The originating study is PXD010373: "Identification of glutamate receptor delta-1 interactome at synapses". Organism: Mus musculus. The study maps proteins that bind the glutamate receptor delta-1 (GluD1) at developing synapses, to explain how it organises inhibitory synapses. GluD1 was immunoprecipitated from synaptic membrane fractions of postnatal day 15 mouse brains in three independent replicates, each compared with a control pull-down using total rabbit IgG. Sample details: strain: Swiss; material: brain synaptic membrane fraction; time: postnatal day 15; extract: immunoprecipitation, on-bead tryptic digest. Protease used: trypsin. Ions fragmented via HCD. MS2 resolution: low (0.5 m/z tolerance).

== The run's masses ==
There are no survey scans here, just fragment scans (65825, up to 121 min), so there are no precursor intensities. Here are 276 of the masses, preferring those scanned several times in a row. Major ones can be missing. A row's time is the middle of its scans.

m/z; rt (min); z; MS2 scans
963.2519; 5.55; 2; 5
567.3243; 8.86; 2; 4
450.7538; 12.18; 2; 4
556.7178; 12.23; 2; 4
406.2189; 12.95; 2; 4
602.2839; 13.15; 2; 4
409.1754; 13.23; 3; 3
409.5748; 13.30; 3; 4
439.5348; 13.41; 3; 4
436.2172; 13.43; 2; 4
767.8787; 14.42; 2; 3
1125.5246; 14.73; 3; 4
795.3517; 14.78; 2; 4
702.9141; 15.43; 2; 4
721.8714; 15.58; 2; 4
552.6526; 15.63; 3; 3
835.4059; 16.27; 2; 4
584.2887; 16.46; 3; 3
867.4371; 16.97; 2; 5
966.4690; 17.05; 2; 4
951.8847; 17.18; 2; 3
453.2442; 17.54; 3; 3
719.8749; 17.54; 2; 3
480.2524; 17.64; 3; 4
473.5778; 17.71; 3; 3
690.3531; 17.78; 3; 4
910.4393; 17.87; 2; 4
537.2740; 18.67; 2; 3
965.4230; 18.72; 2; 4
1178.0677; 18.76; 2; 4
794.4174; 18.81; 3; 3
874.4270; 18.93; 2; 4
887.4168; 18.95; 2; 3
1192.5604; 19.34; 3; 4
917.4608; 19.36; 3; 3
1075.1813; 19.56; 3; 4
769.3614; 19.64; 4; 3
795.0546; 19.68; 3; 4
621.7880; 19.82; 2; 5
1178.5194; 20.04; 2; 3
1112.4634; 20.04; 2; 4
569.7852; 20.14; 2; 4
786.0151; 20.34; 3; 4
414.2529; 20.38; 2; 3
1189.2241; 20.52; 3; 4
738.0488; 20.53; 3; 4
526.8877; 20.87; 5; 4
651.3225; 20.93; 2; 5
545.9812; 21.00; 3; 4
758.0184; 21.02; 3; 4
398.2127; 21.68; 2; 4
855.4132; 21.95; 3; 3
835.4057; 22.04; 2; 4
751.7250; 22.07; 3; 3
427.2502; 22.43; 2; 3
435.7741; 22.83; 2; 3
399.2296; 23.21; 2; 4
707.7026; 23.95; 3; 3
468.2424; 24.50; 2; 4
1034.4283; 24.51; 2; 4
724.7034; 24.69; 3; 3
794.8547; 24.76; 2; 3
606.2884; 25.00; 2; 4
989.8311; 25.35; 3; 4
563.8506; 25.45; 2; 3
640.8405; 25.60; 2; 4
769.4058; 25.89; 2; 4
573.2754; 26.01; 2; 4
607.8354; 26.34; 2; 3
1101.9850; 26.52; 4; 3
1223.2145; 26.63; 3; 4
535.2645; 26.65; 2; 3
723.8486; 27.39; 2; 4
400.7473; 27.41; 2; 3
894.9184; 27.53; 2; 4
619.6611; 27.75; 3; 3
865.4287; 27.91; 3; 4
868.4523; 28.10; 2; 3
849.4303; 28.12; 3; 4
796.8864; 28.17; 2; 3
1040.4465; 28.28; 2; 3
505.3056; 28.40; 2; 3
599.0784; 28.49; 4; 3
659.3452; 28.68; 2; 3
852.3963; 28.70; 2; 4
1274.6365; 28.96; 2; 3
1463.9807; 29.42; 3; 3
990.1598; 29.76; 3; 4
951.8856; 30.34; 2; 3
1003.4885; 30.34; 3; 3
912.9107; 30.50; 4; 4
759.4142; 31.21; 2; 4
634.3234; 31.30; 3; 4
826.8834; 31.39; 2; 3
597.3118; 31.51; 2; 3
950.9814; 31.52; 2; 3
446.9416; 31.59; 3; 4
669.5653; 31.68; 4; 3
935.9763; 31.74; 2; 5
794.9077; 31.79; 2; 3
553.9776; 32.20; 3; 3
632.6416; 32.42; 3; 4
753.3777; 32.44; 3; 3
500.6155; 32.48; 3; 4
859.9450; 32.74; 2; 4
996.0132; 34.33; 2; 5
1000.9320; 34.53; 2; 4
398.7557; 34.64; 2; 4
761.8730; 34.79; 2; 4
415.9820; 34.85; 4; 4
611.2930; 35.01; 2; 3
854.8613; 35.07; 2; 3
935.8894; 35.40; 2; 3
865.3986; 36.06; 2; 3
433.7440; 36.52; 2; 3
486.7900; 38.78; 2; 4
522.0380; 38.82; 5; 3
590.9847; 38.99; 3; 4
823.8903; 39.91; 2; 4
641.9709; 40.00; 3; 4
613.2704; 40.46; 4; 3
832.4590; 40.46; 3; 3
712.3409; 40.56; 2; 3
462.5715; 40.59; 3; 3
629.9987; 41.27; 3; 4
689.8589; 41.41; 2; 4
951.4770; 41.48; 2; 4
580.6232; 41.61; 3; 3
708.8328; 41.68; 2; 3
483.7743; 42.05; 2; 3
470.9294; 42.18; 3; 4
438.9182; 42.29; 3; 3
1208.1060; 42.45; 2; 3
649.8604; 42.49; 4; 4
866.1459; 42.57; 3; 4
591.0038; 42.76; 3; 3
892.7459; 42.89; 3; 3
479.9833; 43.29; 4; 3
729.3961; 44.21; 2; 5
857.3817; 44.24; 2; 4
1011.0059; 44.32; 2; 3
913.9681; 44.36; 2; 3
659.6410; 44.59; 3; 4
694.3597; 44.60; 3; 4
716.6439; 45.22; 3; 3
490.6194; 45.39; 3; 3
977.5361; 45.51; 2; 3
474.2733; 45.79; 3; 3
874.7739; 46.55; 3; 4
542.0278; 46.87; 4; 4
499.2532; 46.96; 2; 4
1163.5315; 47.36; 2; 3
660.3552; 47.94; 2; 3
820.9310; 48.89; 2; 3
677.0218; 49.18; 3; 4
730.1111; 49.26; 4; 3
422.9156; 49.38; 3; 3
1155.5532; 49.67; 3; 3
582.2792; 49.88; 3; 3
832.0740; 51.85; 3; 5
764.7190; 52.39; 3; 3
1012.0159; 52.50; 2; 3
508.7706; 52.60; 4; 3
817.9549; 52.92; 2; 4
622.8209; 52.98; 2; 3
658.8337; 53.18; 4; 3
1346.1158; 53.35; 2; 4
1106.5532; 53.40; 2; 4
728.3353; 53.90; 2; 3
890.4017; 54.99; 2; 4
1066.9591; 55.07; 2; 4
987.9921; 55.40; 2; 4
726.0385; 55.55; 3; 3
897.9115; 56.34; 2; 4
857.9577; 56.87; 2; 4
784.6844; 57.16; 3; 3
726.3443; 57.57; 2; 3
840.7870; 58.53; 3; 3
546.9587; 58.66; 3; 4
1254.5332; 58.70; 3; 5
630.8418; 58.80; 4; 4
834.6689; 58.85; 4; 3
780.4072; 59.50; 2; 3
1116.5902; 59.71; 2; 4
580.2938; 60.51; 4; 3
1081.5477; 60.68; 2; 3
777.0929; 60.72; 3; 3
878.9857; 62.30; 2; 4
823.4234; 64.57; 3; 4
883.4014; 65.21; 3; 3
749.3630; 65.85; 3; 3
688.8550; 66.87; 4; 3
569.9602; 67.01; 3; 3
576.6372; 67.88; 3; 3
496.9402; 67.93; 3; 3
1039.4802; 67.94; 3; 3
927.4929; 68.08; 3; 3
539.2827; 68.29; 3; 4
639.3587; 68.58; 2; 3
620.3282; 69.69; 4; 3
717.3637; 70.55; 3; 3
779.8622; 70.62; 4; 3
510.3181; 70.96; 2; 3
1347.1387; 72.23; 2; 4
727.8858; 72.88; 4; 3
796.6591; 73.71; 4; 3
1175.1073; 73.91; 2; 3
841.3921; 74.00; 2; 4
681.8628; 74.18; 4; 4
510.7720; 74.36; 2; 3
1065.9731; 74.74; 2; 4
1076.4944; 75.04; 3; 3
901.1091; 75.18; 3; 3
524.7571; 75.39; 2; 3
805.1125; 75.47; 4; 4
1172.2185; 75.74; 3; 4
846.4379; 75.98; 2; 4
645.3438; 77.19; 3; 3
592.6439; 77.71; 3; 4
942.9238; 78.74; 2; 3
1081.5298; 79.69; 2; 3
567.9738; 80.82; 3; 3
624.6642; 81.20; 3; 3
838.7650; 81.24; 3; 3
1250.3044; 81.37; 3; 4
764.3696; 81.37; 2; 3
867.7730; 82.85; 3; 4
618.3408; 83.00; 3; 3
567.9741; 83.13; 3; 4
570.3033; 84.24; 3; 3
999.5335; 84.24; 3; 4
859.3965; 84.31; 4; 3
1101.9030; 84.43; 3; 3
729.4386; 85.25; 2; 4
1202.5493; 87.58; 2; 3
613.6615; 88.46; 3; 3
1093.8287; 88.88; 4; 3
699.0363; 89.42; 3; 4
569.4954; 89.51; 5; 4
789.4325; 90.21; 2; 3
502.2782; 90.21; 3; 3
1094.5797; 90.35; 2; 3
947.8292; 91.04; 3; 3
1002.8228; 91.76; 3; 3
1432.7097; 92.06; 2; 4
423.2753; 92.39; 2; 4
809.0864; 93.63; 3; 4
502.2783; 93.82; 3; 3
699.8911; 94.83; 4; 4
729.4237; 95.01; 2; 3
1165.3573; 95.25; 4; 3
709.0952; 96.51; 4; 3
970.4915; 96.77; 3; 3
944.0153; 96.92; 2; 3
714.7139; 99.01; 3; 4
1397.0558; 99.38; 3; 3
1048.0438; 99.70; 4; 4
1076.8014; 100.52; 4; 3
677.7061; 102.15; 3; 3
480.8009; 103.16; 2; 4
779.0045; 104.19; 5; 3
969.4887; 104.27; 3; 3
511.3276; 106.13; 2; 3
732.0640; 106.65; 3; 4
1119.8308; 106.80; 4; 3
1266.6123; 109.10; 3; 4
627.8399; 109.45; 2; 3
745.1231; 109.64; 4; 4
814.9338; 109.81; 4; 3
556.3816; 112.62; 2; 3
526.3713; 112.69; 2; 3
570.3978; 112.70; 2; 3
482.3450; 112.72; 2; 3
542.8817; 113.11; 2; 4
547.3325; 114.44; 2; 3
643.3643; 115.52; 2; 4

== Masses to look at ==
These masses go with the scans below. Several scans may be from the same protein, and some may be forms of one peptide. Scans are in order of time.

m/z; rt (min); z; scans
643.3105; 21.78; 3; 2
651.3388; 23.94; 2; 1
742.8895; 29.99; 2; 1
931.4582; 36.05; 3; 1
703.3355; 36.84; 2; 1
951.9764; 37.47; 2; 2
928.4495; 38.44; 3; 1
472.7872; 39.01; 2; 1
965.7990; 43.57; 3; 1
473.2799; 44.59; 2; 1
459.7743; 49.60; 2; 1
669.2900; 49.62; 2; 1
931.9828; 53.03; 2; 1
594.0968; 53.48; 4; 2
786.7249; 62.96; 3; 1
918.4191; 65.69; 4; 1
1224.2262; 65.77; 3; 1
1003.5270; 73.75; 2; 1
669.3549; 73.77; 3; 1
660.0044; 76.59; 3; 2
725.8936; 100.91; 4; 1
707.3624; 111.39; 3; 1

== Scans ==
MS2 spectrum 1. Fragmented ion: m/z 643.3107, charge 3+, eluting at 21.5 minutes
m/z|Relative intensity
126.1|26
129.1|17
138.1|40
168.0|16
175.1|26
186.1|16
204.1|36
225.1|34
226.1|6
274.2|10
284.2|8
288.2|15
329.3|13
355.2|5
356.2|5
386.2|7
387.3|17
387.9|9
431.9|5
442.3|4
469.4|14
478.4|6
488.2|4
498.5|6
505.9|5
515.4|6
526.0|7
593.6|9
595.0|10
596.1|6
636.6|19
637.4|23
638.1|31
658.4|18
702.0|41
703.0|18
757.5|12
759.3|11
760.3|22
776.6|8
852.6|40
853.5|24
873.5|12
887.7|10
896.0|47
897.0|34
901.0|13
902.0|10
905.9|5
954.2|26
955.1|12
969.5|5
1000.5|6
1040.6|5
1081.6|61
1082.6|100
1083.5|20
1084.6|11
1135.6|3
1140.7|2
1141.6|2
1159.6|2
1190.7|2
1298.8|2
Fragment annotation: y1 (175.1), b2 (225.1), y5²⁺ (329.3), y3-NH3 (442.3), b4 (526.0), b11²⁺ (636.6), parent-H2O³⁺ (637.4), y11²⁺ (658.4), y12²⁺ (702.0), y13²⁺ (759.3), y14²⁺ (852.6), y15²⁺ (896.0), y8 (1000.5)
Candidate peptides:
  HSWDSPAFNNDVVQRR (prob. 99%)
From: IQ motif and SEC7 domain-containing protein 2 (Iqsec2, Q5DU25)

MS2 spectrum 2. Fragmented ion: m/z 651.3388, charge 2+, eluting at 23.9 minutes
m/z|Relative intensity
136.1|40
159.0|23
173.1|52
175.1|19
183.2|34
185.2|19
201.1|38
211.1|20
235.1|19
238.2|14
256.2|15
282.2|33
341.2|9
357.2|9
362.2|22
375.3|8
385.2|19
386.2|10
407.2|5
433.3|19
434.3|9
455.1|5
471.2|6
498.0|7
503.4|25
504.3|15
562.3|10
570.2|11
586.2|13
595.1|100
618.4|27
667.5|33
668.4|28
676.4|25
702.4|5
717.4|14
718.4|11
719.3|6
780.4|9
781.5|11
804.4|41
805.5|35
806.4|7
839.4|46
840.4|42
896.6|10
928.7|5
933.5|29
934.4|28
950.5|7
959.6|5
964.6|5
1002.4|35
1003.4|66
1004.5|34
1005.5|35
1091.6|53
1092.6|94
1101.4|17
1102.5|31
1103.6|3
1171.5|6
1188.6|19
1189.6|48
Fragment annotation: y1 (175.1), a2 (183.2), b2 (211.1), a4 (341.2), y3-H2O (357.2), y3 (375.3), y4 (503.4), y11²⁺ (595.1), y5 (618.4), y6 (717.4), b8-H2O (781.5), y7 (804.4), y8 (933.5), y9 (1004.5), y10 (1091.6), y11-NH3 (1171.5), y11 (1188.6)
Candidate peptides:
  LPSAESVDQVTR (prob. 99%)
From: Capping protein, Arp2/3 and myosin-I linker protein 3 (Carmil3, Q3UFQ8)

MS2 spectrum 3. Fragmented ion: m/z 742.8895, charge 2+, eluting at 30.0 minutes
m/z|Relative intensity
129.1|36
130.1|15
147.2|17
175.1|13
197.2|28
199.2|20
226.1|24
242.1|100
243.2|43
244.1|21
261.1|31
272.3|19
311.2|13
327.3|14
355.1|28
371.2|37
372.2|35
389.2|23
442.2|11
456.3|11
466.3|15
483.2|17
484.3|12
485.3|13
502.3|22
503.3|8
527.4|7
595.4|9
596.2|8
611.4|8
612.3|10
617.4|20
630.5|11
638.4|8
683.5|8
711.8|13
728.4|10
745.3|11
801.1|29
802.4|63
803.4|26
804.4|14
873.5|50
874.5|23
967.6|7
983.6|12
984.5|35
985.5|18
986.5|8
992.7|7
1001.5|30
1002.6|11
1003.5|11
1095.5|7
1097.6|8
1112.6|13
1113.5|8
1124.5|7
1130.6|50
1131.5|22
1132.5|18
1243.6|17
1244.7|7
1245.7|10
Fragment annotation: b2 (129.1), y1 (147.2), b3 (242.1), y2 (261.1), a4 (327.3), b4 (355.1), y3-H2O (371.2), y3 (389.2), a5 (456.3), b5-H2O (466.3), y4-NH3 (485.3), y4 (502.3), y4 isotope (503.3), b6-NH3 (595.4), b6 (612.3), y5 (617.4), y6-NH3 (728.4), y6 (745.3), y7 (802.4), y7 isotope (803.4), y8 (873.5), y8 isotope (874.5), b10 (983.6), y9-NH3 (984.5), y9-NH3 isotope (985.5), y9 (1001.5), y9 isotope (1002.6), y10-H2O (1112.6), y10 (1130.6), y10 isotope (1131.5), y11 (1243.6), y11 isotope (1244.7)
Candidate peptides:
  GALLEQAGQDIQNK (prob. 99%)
From: Capping protein, Arp2/3 and myosin-I linker protein 3 (Carmil3, Q3UFQ8)

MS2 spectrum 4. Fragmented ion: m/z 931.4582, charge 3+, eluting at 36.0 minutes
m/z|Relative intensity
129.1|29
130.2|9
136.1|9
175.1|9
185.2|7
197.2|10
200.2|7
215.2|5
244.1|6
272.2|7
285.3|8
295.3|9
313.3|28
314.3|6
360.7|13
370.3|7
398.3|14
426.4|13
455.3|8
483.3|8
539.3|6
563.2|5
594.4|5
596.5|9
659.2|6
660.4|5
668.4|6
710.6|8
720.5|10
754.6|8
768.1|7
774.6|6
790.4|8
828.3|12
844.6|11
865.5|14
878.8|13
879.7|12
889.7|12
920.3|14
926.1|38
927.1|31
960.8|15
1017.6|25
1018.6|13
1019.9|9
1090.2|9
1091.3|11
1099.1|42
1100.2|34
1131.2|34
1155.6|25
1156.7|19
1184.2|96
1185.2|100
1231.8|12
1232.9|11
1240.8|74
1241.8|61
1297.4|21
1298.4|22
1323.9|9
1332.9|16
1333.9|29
Fragment annotation: imm Y (136.1), y1 (175.1), b2 (200.2), y2 (272.2), a3 (285.3), b3-H2O (295.3), b3 (313.3), y5²⁺ (360.7), a4 (398.3), b4 (426.4), a5 (455.3), b5 (483.3), y10²⁺ (594.4), b6 (596.5), y12²⁺ (710.6), y5 (720.5), y15²⁺ (878.8), y16²⁺ (960.8), y17²⁺ (1017.6), y18²⁺ (1099.1), y19²⁺ (1155.6), y20²⁺ (1184.2), y21²⁺ (1240.8), y22²⁺ (1297.4), y23²⁺ (1332.9)
Candidate peptides:
  KAIIGLYNYAHEMTHGASDREYPR (prob. 99%)
From: Nck-associated protein 1 (Nckap1, P28660)

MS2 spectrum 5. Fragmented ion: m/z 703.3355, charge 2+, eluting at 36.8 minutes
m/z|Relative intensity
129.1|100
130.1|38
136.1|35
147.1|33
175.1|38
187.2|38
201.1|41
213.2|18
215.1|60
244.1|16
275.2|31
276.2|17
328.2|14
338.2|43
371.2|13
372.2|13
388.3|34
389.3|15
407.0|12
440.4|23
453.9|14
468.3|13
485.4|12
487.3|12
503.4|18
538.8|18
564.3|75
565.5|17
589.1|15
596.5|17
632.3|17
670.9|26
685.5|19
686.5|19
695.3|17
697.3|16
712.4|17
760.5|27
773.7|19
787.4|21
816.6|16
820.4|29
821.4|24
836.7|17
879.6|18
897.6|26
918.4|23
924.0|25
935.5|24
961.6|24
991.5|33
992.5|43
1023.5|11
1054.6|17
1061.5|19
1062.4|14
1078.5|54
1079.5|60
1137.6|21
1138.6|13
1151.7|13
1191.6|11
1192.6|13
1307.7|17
Fragment annotation: y1-H2O (129.1), y1 (147.1), a2 (187.2), y2-NH3 (201.1), b2 (215.1), y3 (275.2), b3 (328.2), y4-NH3 (371.2), y4 (388.3), y5 (503.4), y12²⁺ (596.5), y6 (632.3), y8 (820.4), y10 (991.5), y11-NH3 (1061.5), y11-NH3 isotope (1062.4), y11 (1078.5), y12 (1191.6)
Candidate peptides:
  VDLSGNGMEDIGAK (prob. 99%)
From: Capping protein, Arp2/3 and myosin-I linker protein 3 (Carmil3, Q3UFQ8)

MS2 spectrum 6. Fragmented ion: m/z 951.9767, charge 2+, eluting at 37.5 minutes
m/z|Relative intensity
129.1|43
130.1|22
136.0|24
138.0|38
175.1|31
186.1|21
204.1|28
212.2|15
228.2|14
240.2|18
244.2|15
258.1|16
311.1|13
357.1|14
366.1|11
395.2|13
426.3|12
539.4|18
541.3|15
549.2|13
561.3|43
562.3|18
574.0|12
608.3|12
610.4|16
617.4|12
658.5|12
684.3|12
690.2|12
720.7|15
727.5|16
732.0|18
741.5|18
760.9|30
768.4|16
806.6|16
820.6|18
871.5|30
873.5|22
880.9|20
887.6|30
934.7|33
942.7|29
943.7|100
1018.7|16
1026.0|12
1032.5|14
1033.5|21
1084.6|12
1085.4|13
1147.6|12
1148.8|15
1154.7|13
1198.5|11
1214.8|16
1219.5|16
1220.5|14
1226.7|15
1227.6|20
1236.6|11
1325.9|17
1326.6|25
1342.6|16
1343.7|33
Fragment annotation: imm Y (136.0), y1 (175.1), y2-H2O (258.1), y5 (561.3), y5 isotope (562.3), b7 (871.5), y15²⁺ (887.6), y9 (1032.5), y10 (1147.6), b10 (1227.6), b11 (1342.6)
Candidate peptides:
  EYIGHRDGIWDVSVTR (prob. 90%)
From: WD repeat-containing protein 37 (Wdr37, Q8CBE3)

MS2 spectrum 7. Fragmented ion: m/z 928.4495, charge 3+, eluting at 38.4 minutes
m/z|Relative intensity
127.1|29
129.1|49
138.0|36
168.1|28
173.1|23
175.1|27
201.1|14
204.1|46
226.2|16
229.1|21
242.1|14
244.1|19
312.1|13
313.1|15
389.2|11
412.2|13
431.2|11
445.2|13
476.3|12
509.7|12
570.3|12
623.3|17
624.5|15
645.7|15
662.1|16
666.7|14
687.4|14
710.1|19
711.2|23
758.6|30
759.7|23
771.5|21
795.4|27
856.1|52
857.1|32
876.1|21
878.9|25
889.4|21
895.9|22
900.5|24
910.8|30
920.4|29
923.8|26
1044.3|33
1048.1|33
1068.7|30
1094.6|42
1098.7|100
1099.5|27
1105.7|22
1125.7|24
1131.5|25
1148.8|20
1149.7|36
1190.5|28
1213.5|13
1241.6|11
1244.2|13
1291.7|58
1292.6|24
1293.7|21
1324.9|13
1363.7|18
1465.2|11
Fragment annotation: y1 or b2 (175.1), b5 (476.3), y12²⁺ (662.1), b8 (687.4), y7 (795.4), y16²⁺ (856.1), y17²⁺ (920.4), y21²⁺ (1125.7), b14 (1363.7)
Candidate peptides:
  SSDDAGPGAWKPPPPPQSSKPSFSAMR isolated at M+1 (prob. 65%)
From: Capping protein, Arp2/3 and myosin-I linker protein 3 (Carmil3, Q3UFQ8), if the peptide is right

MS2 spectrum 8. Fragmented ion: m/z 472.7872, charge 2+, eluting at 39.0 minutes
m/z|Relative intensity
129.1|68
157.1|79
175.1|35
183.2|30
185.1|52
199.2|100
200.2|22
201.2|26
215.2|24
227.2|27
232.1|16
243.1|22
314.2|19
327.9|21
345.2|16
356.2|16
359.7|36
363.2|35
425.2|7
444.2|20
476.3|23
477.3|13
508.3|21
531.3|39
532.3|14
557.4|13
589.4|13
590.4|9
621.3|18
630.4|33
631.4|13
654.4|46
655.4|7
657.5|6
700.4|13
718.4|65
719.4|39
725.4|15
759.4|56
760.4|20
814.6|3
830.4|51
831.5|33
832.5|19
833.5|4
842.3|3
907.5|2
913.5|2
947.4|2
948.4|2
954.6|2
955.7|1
Fragment annotation: y1-H2O (129.1), a2 (199.2), b2 (227.2), y3-H2O (345.2), b3 (356.2), y6²⁺ (359.7), y3 (363.2), y4 (476.3), y5 (589.4), y6-H2O (700.4), y6 (718.4), y6 isotope (719.4), y7-NH3 (814.6), y7 (831.5), y7 isotope (832.5)
Candidate peptides:
  LIEILSEK (prob. 85%)
From: Ribosome-binding protein 1 (Rrbp1, Q99PL5)

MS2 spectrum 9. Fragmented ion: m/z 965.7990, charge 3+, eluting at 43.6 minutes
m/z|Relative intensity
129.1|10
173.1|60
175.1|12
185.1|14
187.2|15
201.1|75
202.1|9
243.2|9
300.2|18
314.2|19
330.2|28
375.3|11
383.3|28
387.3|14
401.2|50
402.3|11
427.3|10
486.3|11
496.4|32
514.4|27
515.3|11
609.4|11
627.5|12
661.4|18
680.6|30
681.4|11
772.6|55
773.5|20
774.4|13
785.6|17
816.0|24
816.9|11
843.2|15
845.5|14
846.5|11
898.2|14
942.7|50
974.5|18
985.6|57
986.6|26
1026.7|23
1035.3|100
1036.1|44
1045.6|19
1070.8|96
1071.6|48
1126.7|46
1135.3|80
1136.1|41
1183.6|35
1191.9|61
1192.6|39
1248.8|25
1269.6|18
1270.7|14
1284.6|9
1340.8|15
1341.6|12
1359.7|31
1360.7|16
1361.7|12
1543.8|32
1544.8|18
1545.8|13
Fragment annotation: a2 (173.1), y1 (175.1), b2 (201.1), b3 (330.2), b4-H2O (383.3), y3-NH3 (387.3), b4 (401.2), b4 isotope (402.3), a5 (486.3), b5-H2O (496.4), b5 (514.4), b5 isotope (515.3), b6-H2O (609.4), b6 (627.5), y14²⁺ (785.6), y15²⁺ (843.2), y7 (845.5), y16-H2O²⁺ (898.2), y17²⁺ (942.7), y8 (974.5), y19²⁺ (1035.3), y9 (1045.6), y20²⁺ (1070.8), y21²⁺ (1135.3), y22²⁺ (1191.9), y11 (1269.6), y11 isotope (1270.7), y12 (1340.8), y12 isotope (1341.6)
Candidate peptides:
  SIEALLEAGQAQDTQASHAEANQQQTR (prob. 99%)
From: Ribosome-binding protein 1 (Rrbp1, Q99PL5)

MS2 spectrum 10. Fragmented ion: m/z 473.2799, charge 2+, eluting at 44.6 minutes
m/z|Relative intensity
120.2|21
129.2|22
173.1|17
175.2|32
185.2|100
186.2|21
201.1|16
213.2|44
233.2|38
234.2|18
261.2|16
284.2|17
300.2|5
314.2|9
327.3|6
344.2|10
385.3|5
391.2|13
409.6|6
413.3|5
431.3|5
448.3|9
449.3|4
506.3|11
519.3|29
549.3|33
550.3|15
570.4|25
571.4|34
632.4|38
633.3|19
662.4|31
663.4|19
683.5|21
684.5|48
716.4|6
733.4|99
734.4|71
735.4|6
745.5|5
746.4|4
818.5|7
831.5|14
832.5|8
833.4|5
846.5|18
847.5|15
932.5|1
Fragment annotation: y1 (175.2), a2 (185.2), b2 (213.2), b3 (284.2), y2-NH3 (344.2), y3-NH3 (431.3), y3 (448.3), y4 (549.3), y4 isotope (550.3), y5 (662.4), y6-NH3 (716.4), y6 (733.4), y7 (846.5)
Candidate peptides:
  VLALTSWR (prob. 99%)
From: Capping protein, Arp2/3 and myosin-I linker protein 3 (Carmil3, Q3UFQ8)

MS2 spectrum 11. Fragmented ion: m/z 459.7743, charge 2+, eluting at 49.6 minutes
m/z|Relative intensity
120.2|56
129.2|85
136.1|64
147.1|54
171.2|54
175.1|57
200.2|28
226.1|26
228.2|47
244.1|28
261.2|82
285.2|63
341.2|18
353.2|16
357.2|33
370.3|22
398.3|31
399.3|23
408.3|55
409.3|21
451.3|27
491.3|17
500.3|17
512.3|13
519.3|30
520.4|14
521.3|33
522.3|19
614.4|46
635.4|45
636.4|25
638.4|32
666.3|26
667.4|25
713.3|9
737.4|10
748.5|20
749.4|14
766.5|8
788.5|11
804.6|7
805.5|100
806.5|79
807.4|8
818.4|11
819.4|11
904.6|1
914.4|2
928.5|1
Fragment annotation: imm F (120.2), y1-H2O (129.2), y1 (147.1), b2 (171.2), y2-NH3 (244.1), y2 (261.2), a4 (370.3), b4 (398.3), y3 (408.3), y3 isotope (409.3), y4 (521.3), y5 (635.4), y6 (748.5), y7-NH3 (788.5), y7 (805.5)
Candidate peptides:
  IGLNLFNK (prob. 99%)
From: IQ motif and SEC7 domain-containing protein 2 (Iqsec2, Q5DU25) (or a close relative)

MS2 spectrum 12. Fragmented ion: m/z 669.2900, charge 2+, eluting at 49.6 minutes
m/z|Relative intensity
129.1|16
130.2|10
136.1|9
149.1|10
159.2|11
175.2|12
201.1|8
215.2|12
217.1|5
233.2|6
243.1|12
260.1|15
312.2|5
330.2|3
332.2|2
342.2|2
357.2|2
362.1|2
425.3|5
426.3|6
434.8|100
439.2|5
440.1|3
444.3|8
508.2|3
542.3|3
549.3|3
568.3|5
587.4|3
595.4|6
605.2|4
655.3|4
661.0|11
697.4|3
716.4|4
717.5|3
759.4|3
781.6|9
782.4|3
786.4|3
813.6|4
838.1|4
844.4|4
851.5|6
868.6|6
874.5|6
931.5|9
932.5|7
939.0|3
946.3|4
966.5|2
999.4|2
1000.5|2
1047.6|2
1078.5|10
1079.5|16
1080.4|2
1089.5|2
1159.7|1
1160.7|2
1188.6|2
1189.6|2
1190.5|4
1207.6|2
Fragment annotation: y1-H2O (129.1), imm Y (136.1), b2-NH3 (243.1), b2 (260.1), y3 (439.2), y4 (568.3), y5 (697.4), y6 (844.4), y7 (931.5), y8 (1078.5), y9-H2O (1188.6), y9-NH3 (1189.6)
Candidate peptides:
  MQFSFEEYEK (prob. 99%)
From: IQ motif and SEC7 domain-containing protein 2 (Iqsec2, Q5DU25)

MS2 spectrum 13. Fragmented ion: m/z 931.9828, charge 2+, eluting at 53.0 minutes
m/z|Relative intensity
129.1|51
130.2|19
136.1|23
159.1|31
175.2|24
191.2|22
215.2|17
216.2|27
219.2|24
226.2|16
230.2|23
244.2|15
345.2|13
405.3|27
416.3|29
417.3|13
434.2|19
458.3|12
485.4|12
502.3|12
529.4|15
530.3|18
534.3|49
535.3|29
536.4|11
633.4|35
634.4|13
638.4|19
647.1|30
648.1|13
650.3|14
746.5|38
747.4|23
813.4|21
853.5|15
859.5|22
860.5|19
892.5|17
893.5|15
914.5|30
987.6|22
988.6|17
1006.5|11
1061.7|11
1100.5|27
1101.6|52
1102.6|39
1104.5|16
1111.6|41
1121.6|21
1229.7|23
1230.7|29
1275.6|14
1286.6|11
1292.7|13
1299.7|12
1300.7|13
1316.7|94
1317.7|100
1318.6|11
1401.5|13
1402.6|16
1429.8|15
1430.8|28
Fragment annotation: y1 (175.2), a2 (191.2), b2 (219.2), y3 (405.3), b4-H2O (416.3), b4 (434.2), b5-H2O (529.4), b5-NH3 (530.3), y4 (534.3), y5 (633.4), b6 (634.4), y6 (746.5), y6 isotope (747.4), y7 (859.5), y8 (987.6), y8 isotope (988.6), b10-NH3 (1100.5), y9 (1101.6), y9 isotope (1102.6), y10 (1229.7), b11 (1230.7), y11-NH3 (1299.7), y11 (1316.7), y12 (1429.8), a13 (1430.8)
Candidate peptides:
  AFNTLSQNQILVETER (prob. 99%)
From: Capping protein, Arp2/3 and myosin-I linker protein 3 (Carmil3, Q3UFQ8)

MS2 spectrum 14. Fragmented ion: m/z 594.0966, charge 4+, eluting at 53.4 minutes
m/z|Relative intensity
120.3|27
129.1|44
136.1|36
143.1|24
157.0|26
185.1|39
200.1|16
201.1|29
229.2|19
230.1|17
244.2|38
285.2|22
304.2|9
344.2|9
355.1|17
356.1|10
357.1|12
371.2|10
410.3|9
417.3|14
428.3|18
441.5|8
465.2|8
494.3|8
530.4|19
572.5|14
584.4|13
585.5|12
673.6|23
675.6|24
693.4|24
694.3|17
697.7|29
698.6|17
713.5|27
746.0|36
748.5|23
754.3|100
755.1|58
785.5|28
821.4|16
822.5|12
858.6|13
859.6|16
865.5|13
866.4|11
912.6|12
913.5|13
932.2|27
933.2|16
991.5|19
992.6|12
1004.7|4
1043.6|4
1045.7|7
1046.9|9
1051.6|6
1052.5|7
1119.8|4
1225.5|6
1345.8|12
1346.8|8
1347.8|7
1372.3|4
Fragment annotation: imm F (120.3), imm Y (136.1), a2 (143.1), y1-H2O (157.0), y2 (304.2), y3 (417.3), b5-NH3 (494.3), y4 (530.4), y11²⁺ (673.6), y5 (693.4), y17³⁺ (697.7), y19³⁺ or b7-H2O (754.3), y6 (821.4), y14²⁺ (858.6), b16-H2O²⁺ (913.5), y15²⁺ (932.2), y8 (991.5), y8 isotope (992.6), y17²⁺ (1045.7), y9 (1119.8), y11 (1345.8), y11 isotope (1346.8)
Candidate peptides:
  IGLNLFNKKPEKGIQYLIER (prob. 99%)
From: IQ motif and SEC7 domain-containing protein 2 (Iqsec2, Q5DU25) (or a close relative)

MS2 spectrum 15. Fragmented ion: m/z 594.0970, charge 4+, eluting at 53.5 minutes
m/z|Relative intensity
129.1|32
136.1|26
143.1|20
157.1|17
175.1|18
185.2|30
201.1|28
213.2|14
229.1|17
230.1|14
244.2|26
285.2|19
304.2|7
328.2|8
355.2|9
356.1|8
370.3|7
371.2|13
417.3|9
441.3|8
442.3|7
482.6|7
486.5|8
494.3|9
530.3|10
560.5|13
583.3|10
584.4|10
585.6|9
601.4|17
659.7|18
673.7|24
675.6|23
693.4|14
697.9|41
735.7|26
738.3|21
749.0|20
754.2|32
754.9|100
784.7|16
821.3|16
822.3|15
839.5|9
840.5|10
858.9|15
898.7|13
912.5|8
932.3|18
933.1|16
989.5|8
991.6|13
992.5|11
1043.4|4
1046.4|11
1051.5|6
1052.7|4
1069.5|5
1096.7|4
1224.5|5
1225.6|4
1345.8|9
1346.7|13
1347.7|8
Same precursor as scan 14 and at about the same time. Shared peaks include scan 14's y4, y5, y6, y8, y11, y11²⁺, y14²⁺ and y15²⁺.
Fragment annotation: imm Y (136.1), a2 (143.1), y1-H2O (157.1), y1 (175.1), y2 (304.2), y3 (417.3), b5-NH3 (494.3), y4 (530.3), y9²⁺ (560.5), y16³⁺ (659.7), y11²⁺ (673.7), y5 (693.4), y19³⁺ (754.2), y6 (821.3), y14²⁺ (858.9), y15²⁺ (932.3), y8 (991.6), y11 (1345.8)
Candidate peptides:
  IGLNLFNKKPEKGIQYLIER (prob. 99%)
From: IQ motif and SEC7 domain-containing protein 2 (Iqsec2, Q5DU25) (or a close relative)

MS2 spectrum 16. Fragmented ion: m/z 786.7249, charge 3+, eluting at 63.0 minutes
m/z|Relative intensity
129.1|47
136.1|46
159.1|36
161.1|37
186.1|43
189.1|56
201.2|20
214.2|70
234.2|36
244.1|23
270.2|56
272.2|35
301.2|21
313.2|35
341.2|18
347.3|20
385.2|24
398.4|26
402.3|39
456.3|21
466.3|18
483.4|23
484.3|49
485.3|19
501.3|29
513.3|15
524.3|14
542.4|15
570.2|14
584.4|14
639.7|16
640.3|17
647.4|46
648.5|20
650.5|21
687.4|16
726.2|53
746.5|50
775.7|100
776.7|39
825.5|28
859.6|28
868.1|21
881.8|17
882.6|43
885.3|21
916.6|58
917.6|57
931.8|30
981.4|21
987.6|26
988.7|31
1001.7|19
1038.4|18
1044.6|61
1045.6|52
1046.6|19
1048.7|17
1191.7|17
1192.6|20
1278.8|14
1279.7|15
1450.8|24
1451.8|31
Fragment annotation: none made
Candidate peptides: not identified

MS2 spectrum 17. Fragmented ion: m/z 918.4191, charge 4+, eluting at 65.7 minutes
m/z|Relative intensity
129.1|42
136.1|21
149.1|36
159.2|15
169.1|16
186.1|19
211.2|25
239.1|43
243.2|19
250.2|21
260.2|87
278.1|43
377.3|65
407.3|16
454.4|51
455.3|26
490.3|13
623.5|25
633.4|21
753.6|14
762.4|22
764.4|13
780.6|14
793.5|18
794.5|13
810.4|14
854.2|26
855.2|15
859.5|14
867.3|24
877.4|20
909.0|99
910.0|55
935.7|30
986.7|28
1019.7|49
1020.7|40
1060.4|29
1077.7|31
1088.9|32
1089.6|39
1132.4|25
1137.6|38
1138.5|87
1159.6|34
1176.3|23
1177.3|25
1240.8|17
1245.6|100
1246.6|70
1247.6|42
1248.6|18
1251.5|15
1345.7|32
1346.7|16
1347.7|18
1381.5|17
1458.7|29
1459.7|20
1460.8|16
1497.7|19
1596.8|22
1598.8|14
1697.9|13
Fragment annotation: imm Y (136.1), b2-NH3 (243.2), b2 (260.2), b3 (407.3), y13²⁺ or b5-H2O (623.5), y7 (633.4), y8 (762.4), y16²⁺ (780.6), y17²⁺ (854.2), y9 (877.4), y18²⁺ (935.7), y20²⁺ (1019.7), y11 (1077.7), y30³⁺ (1088.9), y31³⁺ (1137.6), y23²⁺ (1176.3), y13 (1245.6), y13 isotope (1246.6)
Candidate peptides:
  MQFSFEEYEKAQNPAYFEGKPASLDEGAMAGAR isolated at M+1 (prob. 40%)
  MQFSFEEYEKAQN[+0.9840]PAYFEGKPASLDEGAMAGAR (prob. 25%)
  MQFSFEEYEKAQ[+0.9840]NPAYFEGKPASLDEGAMAGAR (prob. 15%)
From: IQ motif and SEC7 domain-containing protein 2 (Iqsec2, Q5DU25)

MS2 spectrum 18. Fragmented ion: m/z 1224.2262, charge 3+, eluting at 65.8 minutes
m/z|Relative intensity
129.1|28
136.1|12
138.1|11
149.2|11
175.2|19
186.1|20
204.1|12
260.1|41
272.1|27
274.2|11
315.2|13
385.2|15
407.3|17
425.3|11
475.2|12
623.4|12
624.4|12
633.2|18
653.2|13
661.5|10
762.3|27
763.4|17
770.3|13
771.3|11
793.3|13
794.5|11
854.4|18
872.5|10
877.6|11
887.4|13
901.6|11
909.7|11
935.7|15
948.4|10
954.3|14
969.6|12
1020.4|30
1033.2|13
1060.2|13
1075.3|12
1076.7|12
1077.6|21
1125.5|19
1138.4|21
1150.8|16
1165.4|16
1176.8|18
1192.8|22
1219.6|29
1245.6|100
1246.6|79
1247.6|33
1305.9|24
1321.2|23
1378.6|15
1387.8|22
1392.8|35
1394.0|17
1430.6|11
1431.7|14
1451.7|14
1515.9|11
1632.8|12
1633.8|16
Fragment annotation: imm Y (136.1), y1 (175.2), b2 (260.1), b3 (407.3), y13²⁺ or b5-H2O (623.4), y18³⁺ or b5-NH3 (624.4), y7 (633.2), y8 (762.3), y8 isotope (763.4), b6 (770.3), y17²⁺ (854.4), y9 (877.6), y18²⁺ (935.7), y21²⁺ (1076.7), y11 (1077.6), y13 (1245.6), y13 isotope (1246.6), y15 (1430.6), b13 (1632.8)
Candidate peptides:
  MQFSFEEYEKAQNPAYFEGKPASLDEGAMAGAR isolated at M+1 (prob. 70%)
  MQFSFEEYEKAQ[+0.9840]NPAYFEGKPASLDEGAMAGAR (prob. 10%)
  MQFSFEEYEKAQN[+0.9840]PAYFEGKPASLDEGAMAGAR (prob. 5%)
From: IQ motif and SEC7 domain-containing protein 2 (Iqsec2, Q5DU25)

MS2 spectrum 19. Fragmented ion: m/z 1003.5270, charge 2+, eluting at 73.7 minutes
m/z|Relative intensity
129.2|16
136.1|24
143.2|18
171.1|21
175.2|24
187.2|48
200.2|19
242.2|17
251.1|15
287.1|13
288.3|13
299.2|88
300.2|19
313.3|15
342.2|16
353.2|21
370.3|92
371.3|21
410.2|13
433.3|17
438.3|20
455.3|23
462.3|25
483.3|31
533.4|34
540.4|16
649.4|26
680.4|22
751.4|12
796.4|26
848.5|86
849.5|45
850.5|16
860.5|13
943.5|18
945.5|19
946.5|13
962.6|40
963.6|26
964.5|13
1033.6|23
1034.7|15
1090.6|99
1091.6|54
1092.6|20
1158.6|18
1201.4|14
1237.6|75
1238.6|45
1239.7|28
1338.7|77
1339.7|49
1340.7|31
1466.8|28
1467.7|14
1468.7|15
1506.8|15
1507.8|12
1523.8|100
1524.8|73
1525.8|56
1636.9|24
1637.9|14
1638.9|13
Fragment annotation: a2 (143.2), b2 (171.1), y1 (175.2), y2 (288.3), b3 (299.2), a4 (342.2), b4-NH3 (353.2), b4 (370.3), b4 isotope (371.3), a5 (455.3), y4 (462.3), b5 (483.3), y5 (533.4), b6 (540.4), y6 (680.4), y7 or b8-H2O (751.4), y8 (848.5), y8 isotope (849.5), y9-NH3 or a10 (945.5), y9 (962.6), y9 isotope (963.6), y10 (1033.6), y10 isotope (1034.7), y11 (1090.6), y11 isotope (1091.6), b12 (1158.6), y12 (1237.6), y12 isotope (1238.6), y13 (1338.7), y13 isotope (1339.7), y14 (1466.8), y14 isotope (1467.7), y15-NH3 (1506.8), y15-NH3 isotope (1507.8), y15 (1523.8), y15 isotope (1524.8), y16 (1636.9), y16 isotope (1637.9)
Candidate peptides:
  GLQALGQTFGANPAFASSLR (prob. 99%)
From: Capping protein, Arp2/3 and myosin-I linker protein 3 (Carmil3, Q3UFQ8)

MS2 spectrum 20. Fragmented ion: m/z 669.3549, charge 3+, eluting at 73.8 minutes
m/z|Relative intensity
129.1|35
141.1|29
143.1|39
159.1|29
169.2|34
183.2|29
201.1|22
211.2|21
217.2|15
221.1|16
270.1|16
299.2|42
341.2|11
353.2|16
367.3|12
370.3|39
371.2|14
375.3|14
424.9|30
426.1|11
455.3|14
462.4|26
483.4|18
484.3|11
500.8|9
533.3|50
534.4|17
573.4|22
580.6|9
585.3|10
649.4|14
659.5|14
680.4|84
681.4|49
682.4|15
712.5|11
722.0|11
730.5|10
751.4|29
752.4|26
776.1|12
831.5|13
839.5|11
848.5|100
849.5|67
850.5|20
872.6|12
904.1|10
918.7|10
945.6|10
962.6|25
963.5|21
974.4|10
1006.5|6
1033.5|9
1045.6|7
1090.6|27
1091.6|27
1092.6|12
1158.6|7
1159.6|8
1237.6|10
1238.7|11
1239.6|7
Same neutral mass as scan 19, in a different charge state and at about the same time. Recurring here: scan 19's y4, y5, y6, y8, y9, y10, y11 and y12.
Fragment annotation: a2 (143.1), b3 (299.2), b4-NH3 (353.2), b4 (370.3), b4 isotope (371.2), y3 (375.3), y8²⁺ (424.9), a5 (455.3), y4 (462.4), b5 (483.4), y5 (533.3), y5 isotope (534.4), y6 (680.4), y6 isotope (681.4), y7 (751.4), y8-NH3 (831.5), y8 (848.5), y8 isotope (849.5), y18²⁺ (918.7), y9-NH3 (945.6), y9 (962.6), y10 (1033.5), y11 (1090.6), b12 (1158.6), y12 (1237.6), b13-NH3 (1238.7), b13-NH3 isotope (1239.6)
Candidate peptides:
  GLQALGQTFGANPAFASSLR (prob. 99%)
From: Capping protein, Arp2/3 and myosin-I linker protein 3 (Carmil3, Q3UFQ8)

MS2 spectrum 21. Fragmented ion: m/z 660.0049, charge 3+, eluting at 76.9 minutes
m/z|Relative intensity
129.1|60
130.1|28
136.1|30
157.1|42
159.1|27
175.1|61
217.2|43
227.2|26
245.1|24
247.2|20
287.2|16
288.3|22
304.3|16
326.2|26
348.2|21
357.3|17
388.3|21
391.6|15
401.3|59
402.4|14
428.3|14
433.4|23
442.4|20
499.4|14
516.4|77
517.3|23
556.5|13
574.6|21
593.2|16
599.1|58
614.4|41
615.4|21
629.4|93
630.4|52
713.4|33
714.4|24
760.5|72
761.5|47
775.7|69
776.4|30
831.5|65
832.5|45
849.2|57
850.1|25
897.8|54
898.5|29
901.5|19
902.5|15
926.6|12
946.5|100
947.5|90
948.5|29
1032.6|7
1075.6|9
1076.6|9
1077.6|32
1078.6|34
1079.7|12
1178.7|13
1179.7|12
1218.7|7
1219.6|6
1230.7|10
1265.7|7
Fragment annotation: y1-H2O (157.1), b2 (159.1), y1 (175.1), b3 (287.2), y2 (288.3), b7²⁺ (357.3), b4 (388.3), y3 (401.3), y3 isotope (402.4), b9-H2O²⁺ (442.4), y4-NH3 (499.4), y4 (516.4), y4 isotope (517.3), b11²⁺ (574.6), b6 (614.4), b6 isotope (615.4), y5 (629.4), b7 (713.4), y6 (760.5), y7 (831.5), y7 isotope (832.5), b9 (901.5), y8 (946.5), b10 (1032.6), y9 (1077.6), y10 (1178.7), y10 isotope (1179.7), b12 (1218.7), b12 isotope (1219.6), y11 (1265.7)
Candidate peptides:
  TGKTPEVSTMDAMLDLIR (prob. 99%)
From: Excitatory amino acid transporter 3 (Slc1a1, P51906)

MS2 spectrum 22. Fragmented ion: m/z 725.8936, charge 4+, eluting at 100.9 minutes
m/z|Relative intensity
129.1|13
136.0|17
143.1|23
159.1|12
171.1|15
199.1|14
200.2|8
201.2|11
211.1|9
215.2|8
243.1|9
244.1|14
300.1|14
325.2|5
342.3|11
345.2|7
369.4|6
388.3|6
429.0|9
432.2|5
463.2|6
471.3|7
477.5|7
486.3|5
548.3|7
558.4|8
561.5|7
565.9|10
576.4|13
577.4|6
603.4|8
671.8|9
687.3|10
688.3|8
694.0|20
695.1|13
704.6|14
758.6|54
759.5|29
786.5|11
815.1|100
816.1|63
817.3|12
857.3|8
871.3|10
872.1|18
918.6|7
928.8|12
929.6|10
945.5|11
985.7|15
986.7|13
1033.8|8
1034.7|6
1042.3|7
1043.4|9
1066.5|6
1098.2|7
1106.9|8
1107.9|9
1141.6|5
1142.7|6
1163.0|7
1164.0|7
Fragment annotation: imm Y (136.0), a2 (143.1), b2 (171.1), b3 (300.1), b4 (463.2), a5 (548.3), b5-H2O (558.4), b5 (576.4), b5 isotope (577.4), y12²⁺ (758.6), y13²⁺ (815.1), y14²⁺ (871.3), y15²⁺ (928.8), y16²⁺ (985.7), y17²⁺ (1042.3), y8 (1043.4), b10-H2O (1141.6)
Candidate peptides:
  AVEYLLELNNIIESQQQLLETQRR (prob. 99%)
From: IQ motif and SEC7 domain-containing protein 2 (Iqsec2, Q5DU25)

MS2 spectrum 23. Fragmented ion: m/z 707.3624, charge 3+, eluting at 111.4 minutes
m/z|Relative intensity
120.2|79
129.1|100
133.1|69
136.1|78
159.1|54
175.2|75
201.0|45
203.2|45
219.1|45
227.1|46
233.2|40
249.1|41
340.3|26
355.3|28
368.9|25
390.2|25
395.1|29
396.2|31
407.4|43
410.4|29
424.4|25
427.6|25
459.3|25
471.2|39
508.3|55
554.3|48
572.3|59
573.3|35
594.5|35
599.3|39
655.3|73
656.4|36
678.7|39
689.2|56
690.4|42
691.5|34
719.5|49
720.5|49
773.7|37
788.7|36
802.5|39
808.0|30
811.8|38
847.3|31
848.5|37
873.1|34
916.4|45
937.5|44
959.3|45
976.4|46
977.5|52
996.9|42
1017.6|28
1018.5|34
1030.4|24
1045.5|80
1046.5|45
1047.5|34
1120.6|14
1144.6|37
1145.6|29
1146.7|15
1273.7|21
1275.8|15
Fragment annotation: imm F (120.2), y1-H2O (129.1), b4-H2O (340.3), y3-NH3 (390.2), y3 (407.4), b8²⁺ (424.4), b5 (471.2), y4 (508.3), b6 (572.3), y5 (655.3), y5 isotope (656.4), b7 (719.5), y6 (802.5), b8 (847.3), y7 (916.4), b9 (976.4), y8 (1045.5), y8 isotope (1046.5), y9 (1144.6), y9 isotope (1145.6), y10 (1273.7)
Candidate peptides:
  DGKGLTFQEVENFFTFLK (prob. 99%)
From: Calcium uptake protein 1, mitochondrial (Micu1, Q8VCX5)

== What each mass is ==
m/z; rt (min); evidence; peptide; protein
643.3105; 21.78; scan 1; HSWDSPAFNNDVVQRR; Iqsec2
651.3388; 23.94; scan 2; LPSAESVDQVTR; Carmil3
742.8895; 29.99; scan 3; GALLEQAGQDIQNK; Carmil3
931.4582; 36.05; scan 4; KAIIGLYNYAHEMTHGASDREYPR; Nckap1
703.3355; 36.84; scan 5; VDLSGNGMEDIGAK; Carmil3
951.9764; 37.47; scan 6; EYIGHRDGIWDVSVTR; Wdr37
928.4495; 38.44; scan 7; SSDDAGPGAWKPPPPPQSSKPSFSAMR isolated at M+1 (uncertain); Carmil3, if the peptide is right
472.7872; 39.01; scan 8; LIEILSEK; Rrbp1
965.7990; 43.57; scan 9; SIEALLEAGQAQDTQASHAEANQQQTR; Rrbp1
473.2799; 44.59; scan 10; VLALTSWR; Carmil3
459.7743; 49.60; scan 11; IGLNLFNK; Iqsec2 (or a close relative)
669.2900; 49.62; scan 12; MQFSFEEYEK; Iqsec2
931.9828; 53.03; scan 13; AFNTLSQNQILVETER; Carmil3
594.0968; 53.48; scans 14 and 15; IGLNLFNKKPEKGIQYLIER; Iqsec2 (or a close relative)
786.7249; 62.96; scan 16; unknown; -
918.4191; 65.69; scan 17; MQFSFEEYEKAQNPAYFEGKPASLDEGAMAGAR isolated at M+1 (modification uncertain); Iqsec2
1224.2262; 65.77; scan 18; MQFSFEEYEKAQNPAYFEGKPASLDEGAMAGAR isolated at M+1 (modification uncertain); Iqsec2
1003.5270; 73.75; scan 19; GLQALGQTFGANPAFASSLR; Carmil3
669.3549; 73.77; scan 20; GLQALGQTFGANPAFASSLR; Carmil3
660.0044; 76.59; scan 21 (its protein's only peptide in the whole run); TGKTPEVSTMDAMLDLIR; Slc1a1 (rests on one peptide)
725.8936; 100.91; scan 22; AVEYLLELNNIIESQQQLLETQRR; Iqsec2
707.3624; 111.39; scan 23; DGKGLTFQEVENFFTFLK; Micu1

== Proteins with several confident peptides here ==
- Scans 1, 11, 12, 14, 15, 17, 18 and 22: 6 peptides of IQ motif and SEC7 domain-containing protein 2 (Iqsec2, Q5DU25). These scans cover residues 19-42, 380-412, 730-745 and 749-768 of its 1478 residues. 2 of the peptides could also come from a close relative.
- Scans 2, 3, 5, 10, 13, 19 and 20: 6 peptides of Capping protein, Arp2/3 and myosin-I linker protein 3 (Carmil3, Q3UFQ8). These scans cover residues 44-51, 74-89, 96-107, 318-337, 574-587 and 812-825 of its 1375 residues. Scan 7 may belong here too.
- Scans 8 and 9: 2 peptides of Ribosome-binding protein 1 (Rrbp1, Q99PL5). These scans cover residues 873-880 and 1162-1188 of its 1605 residues.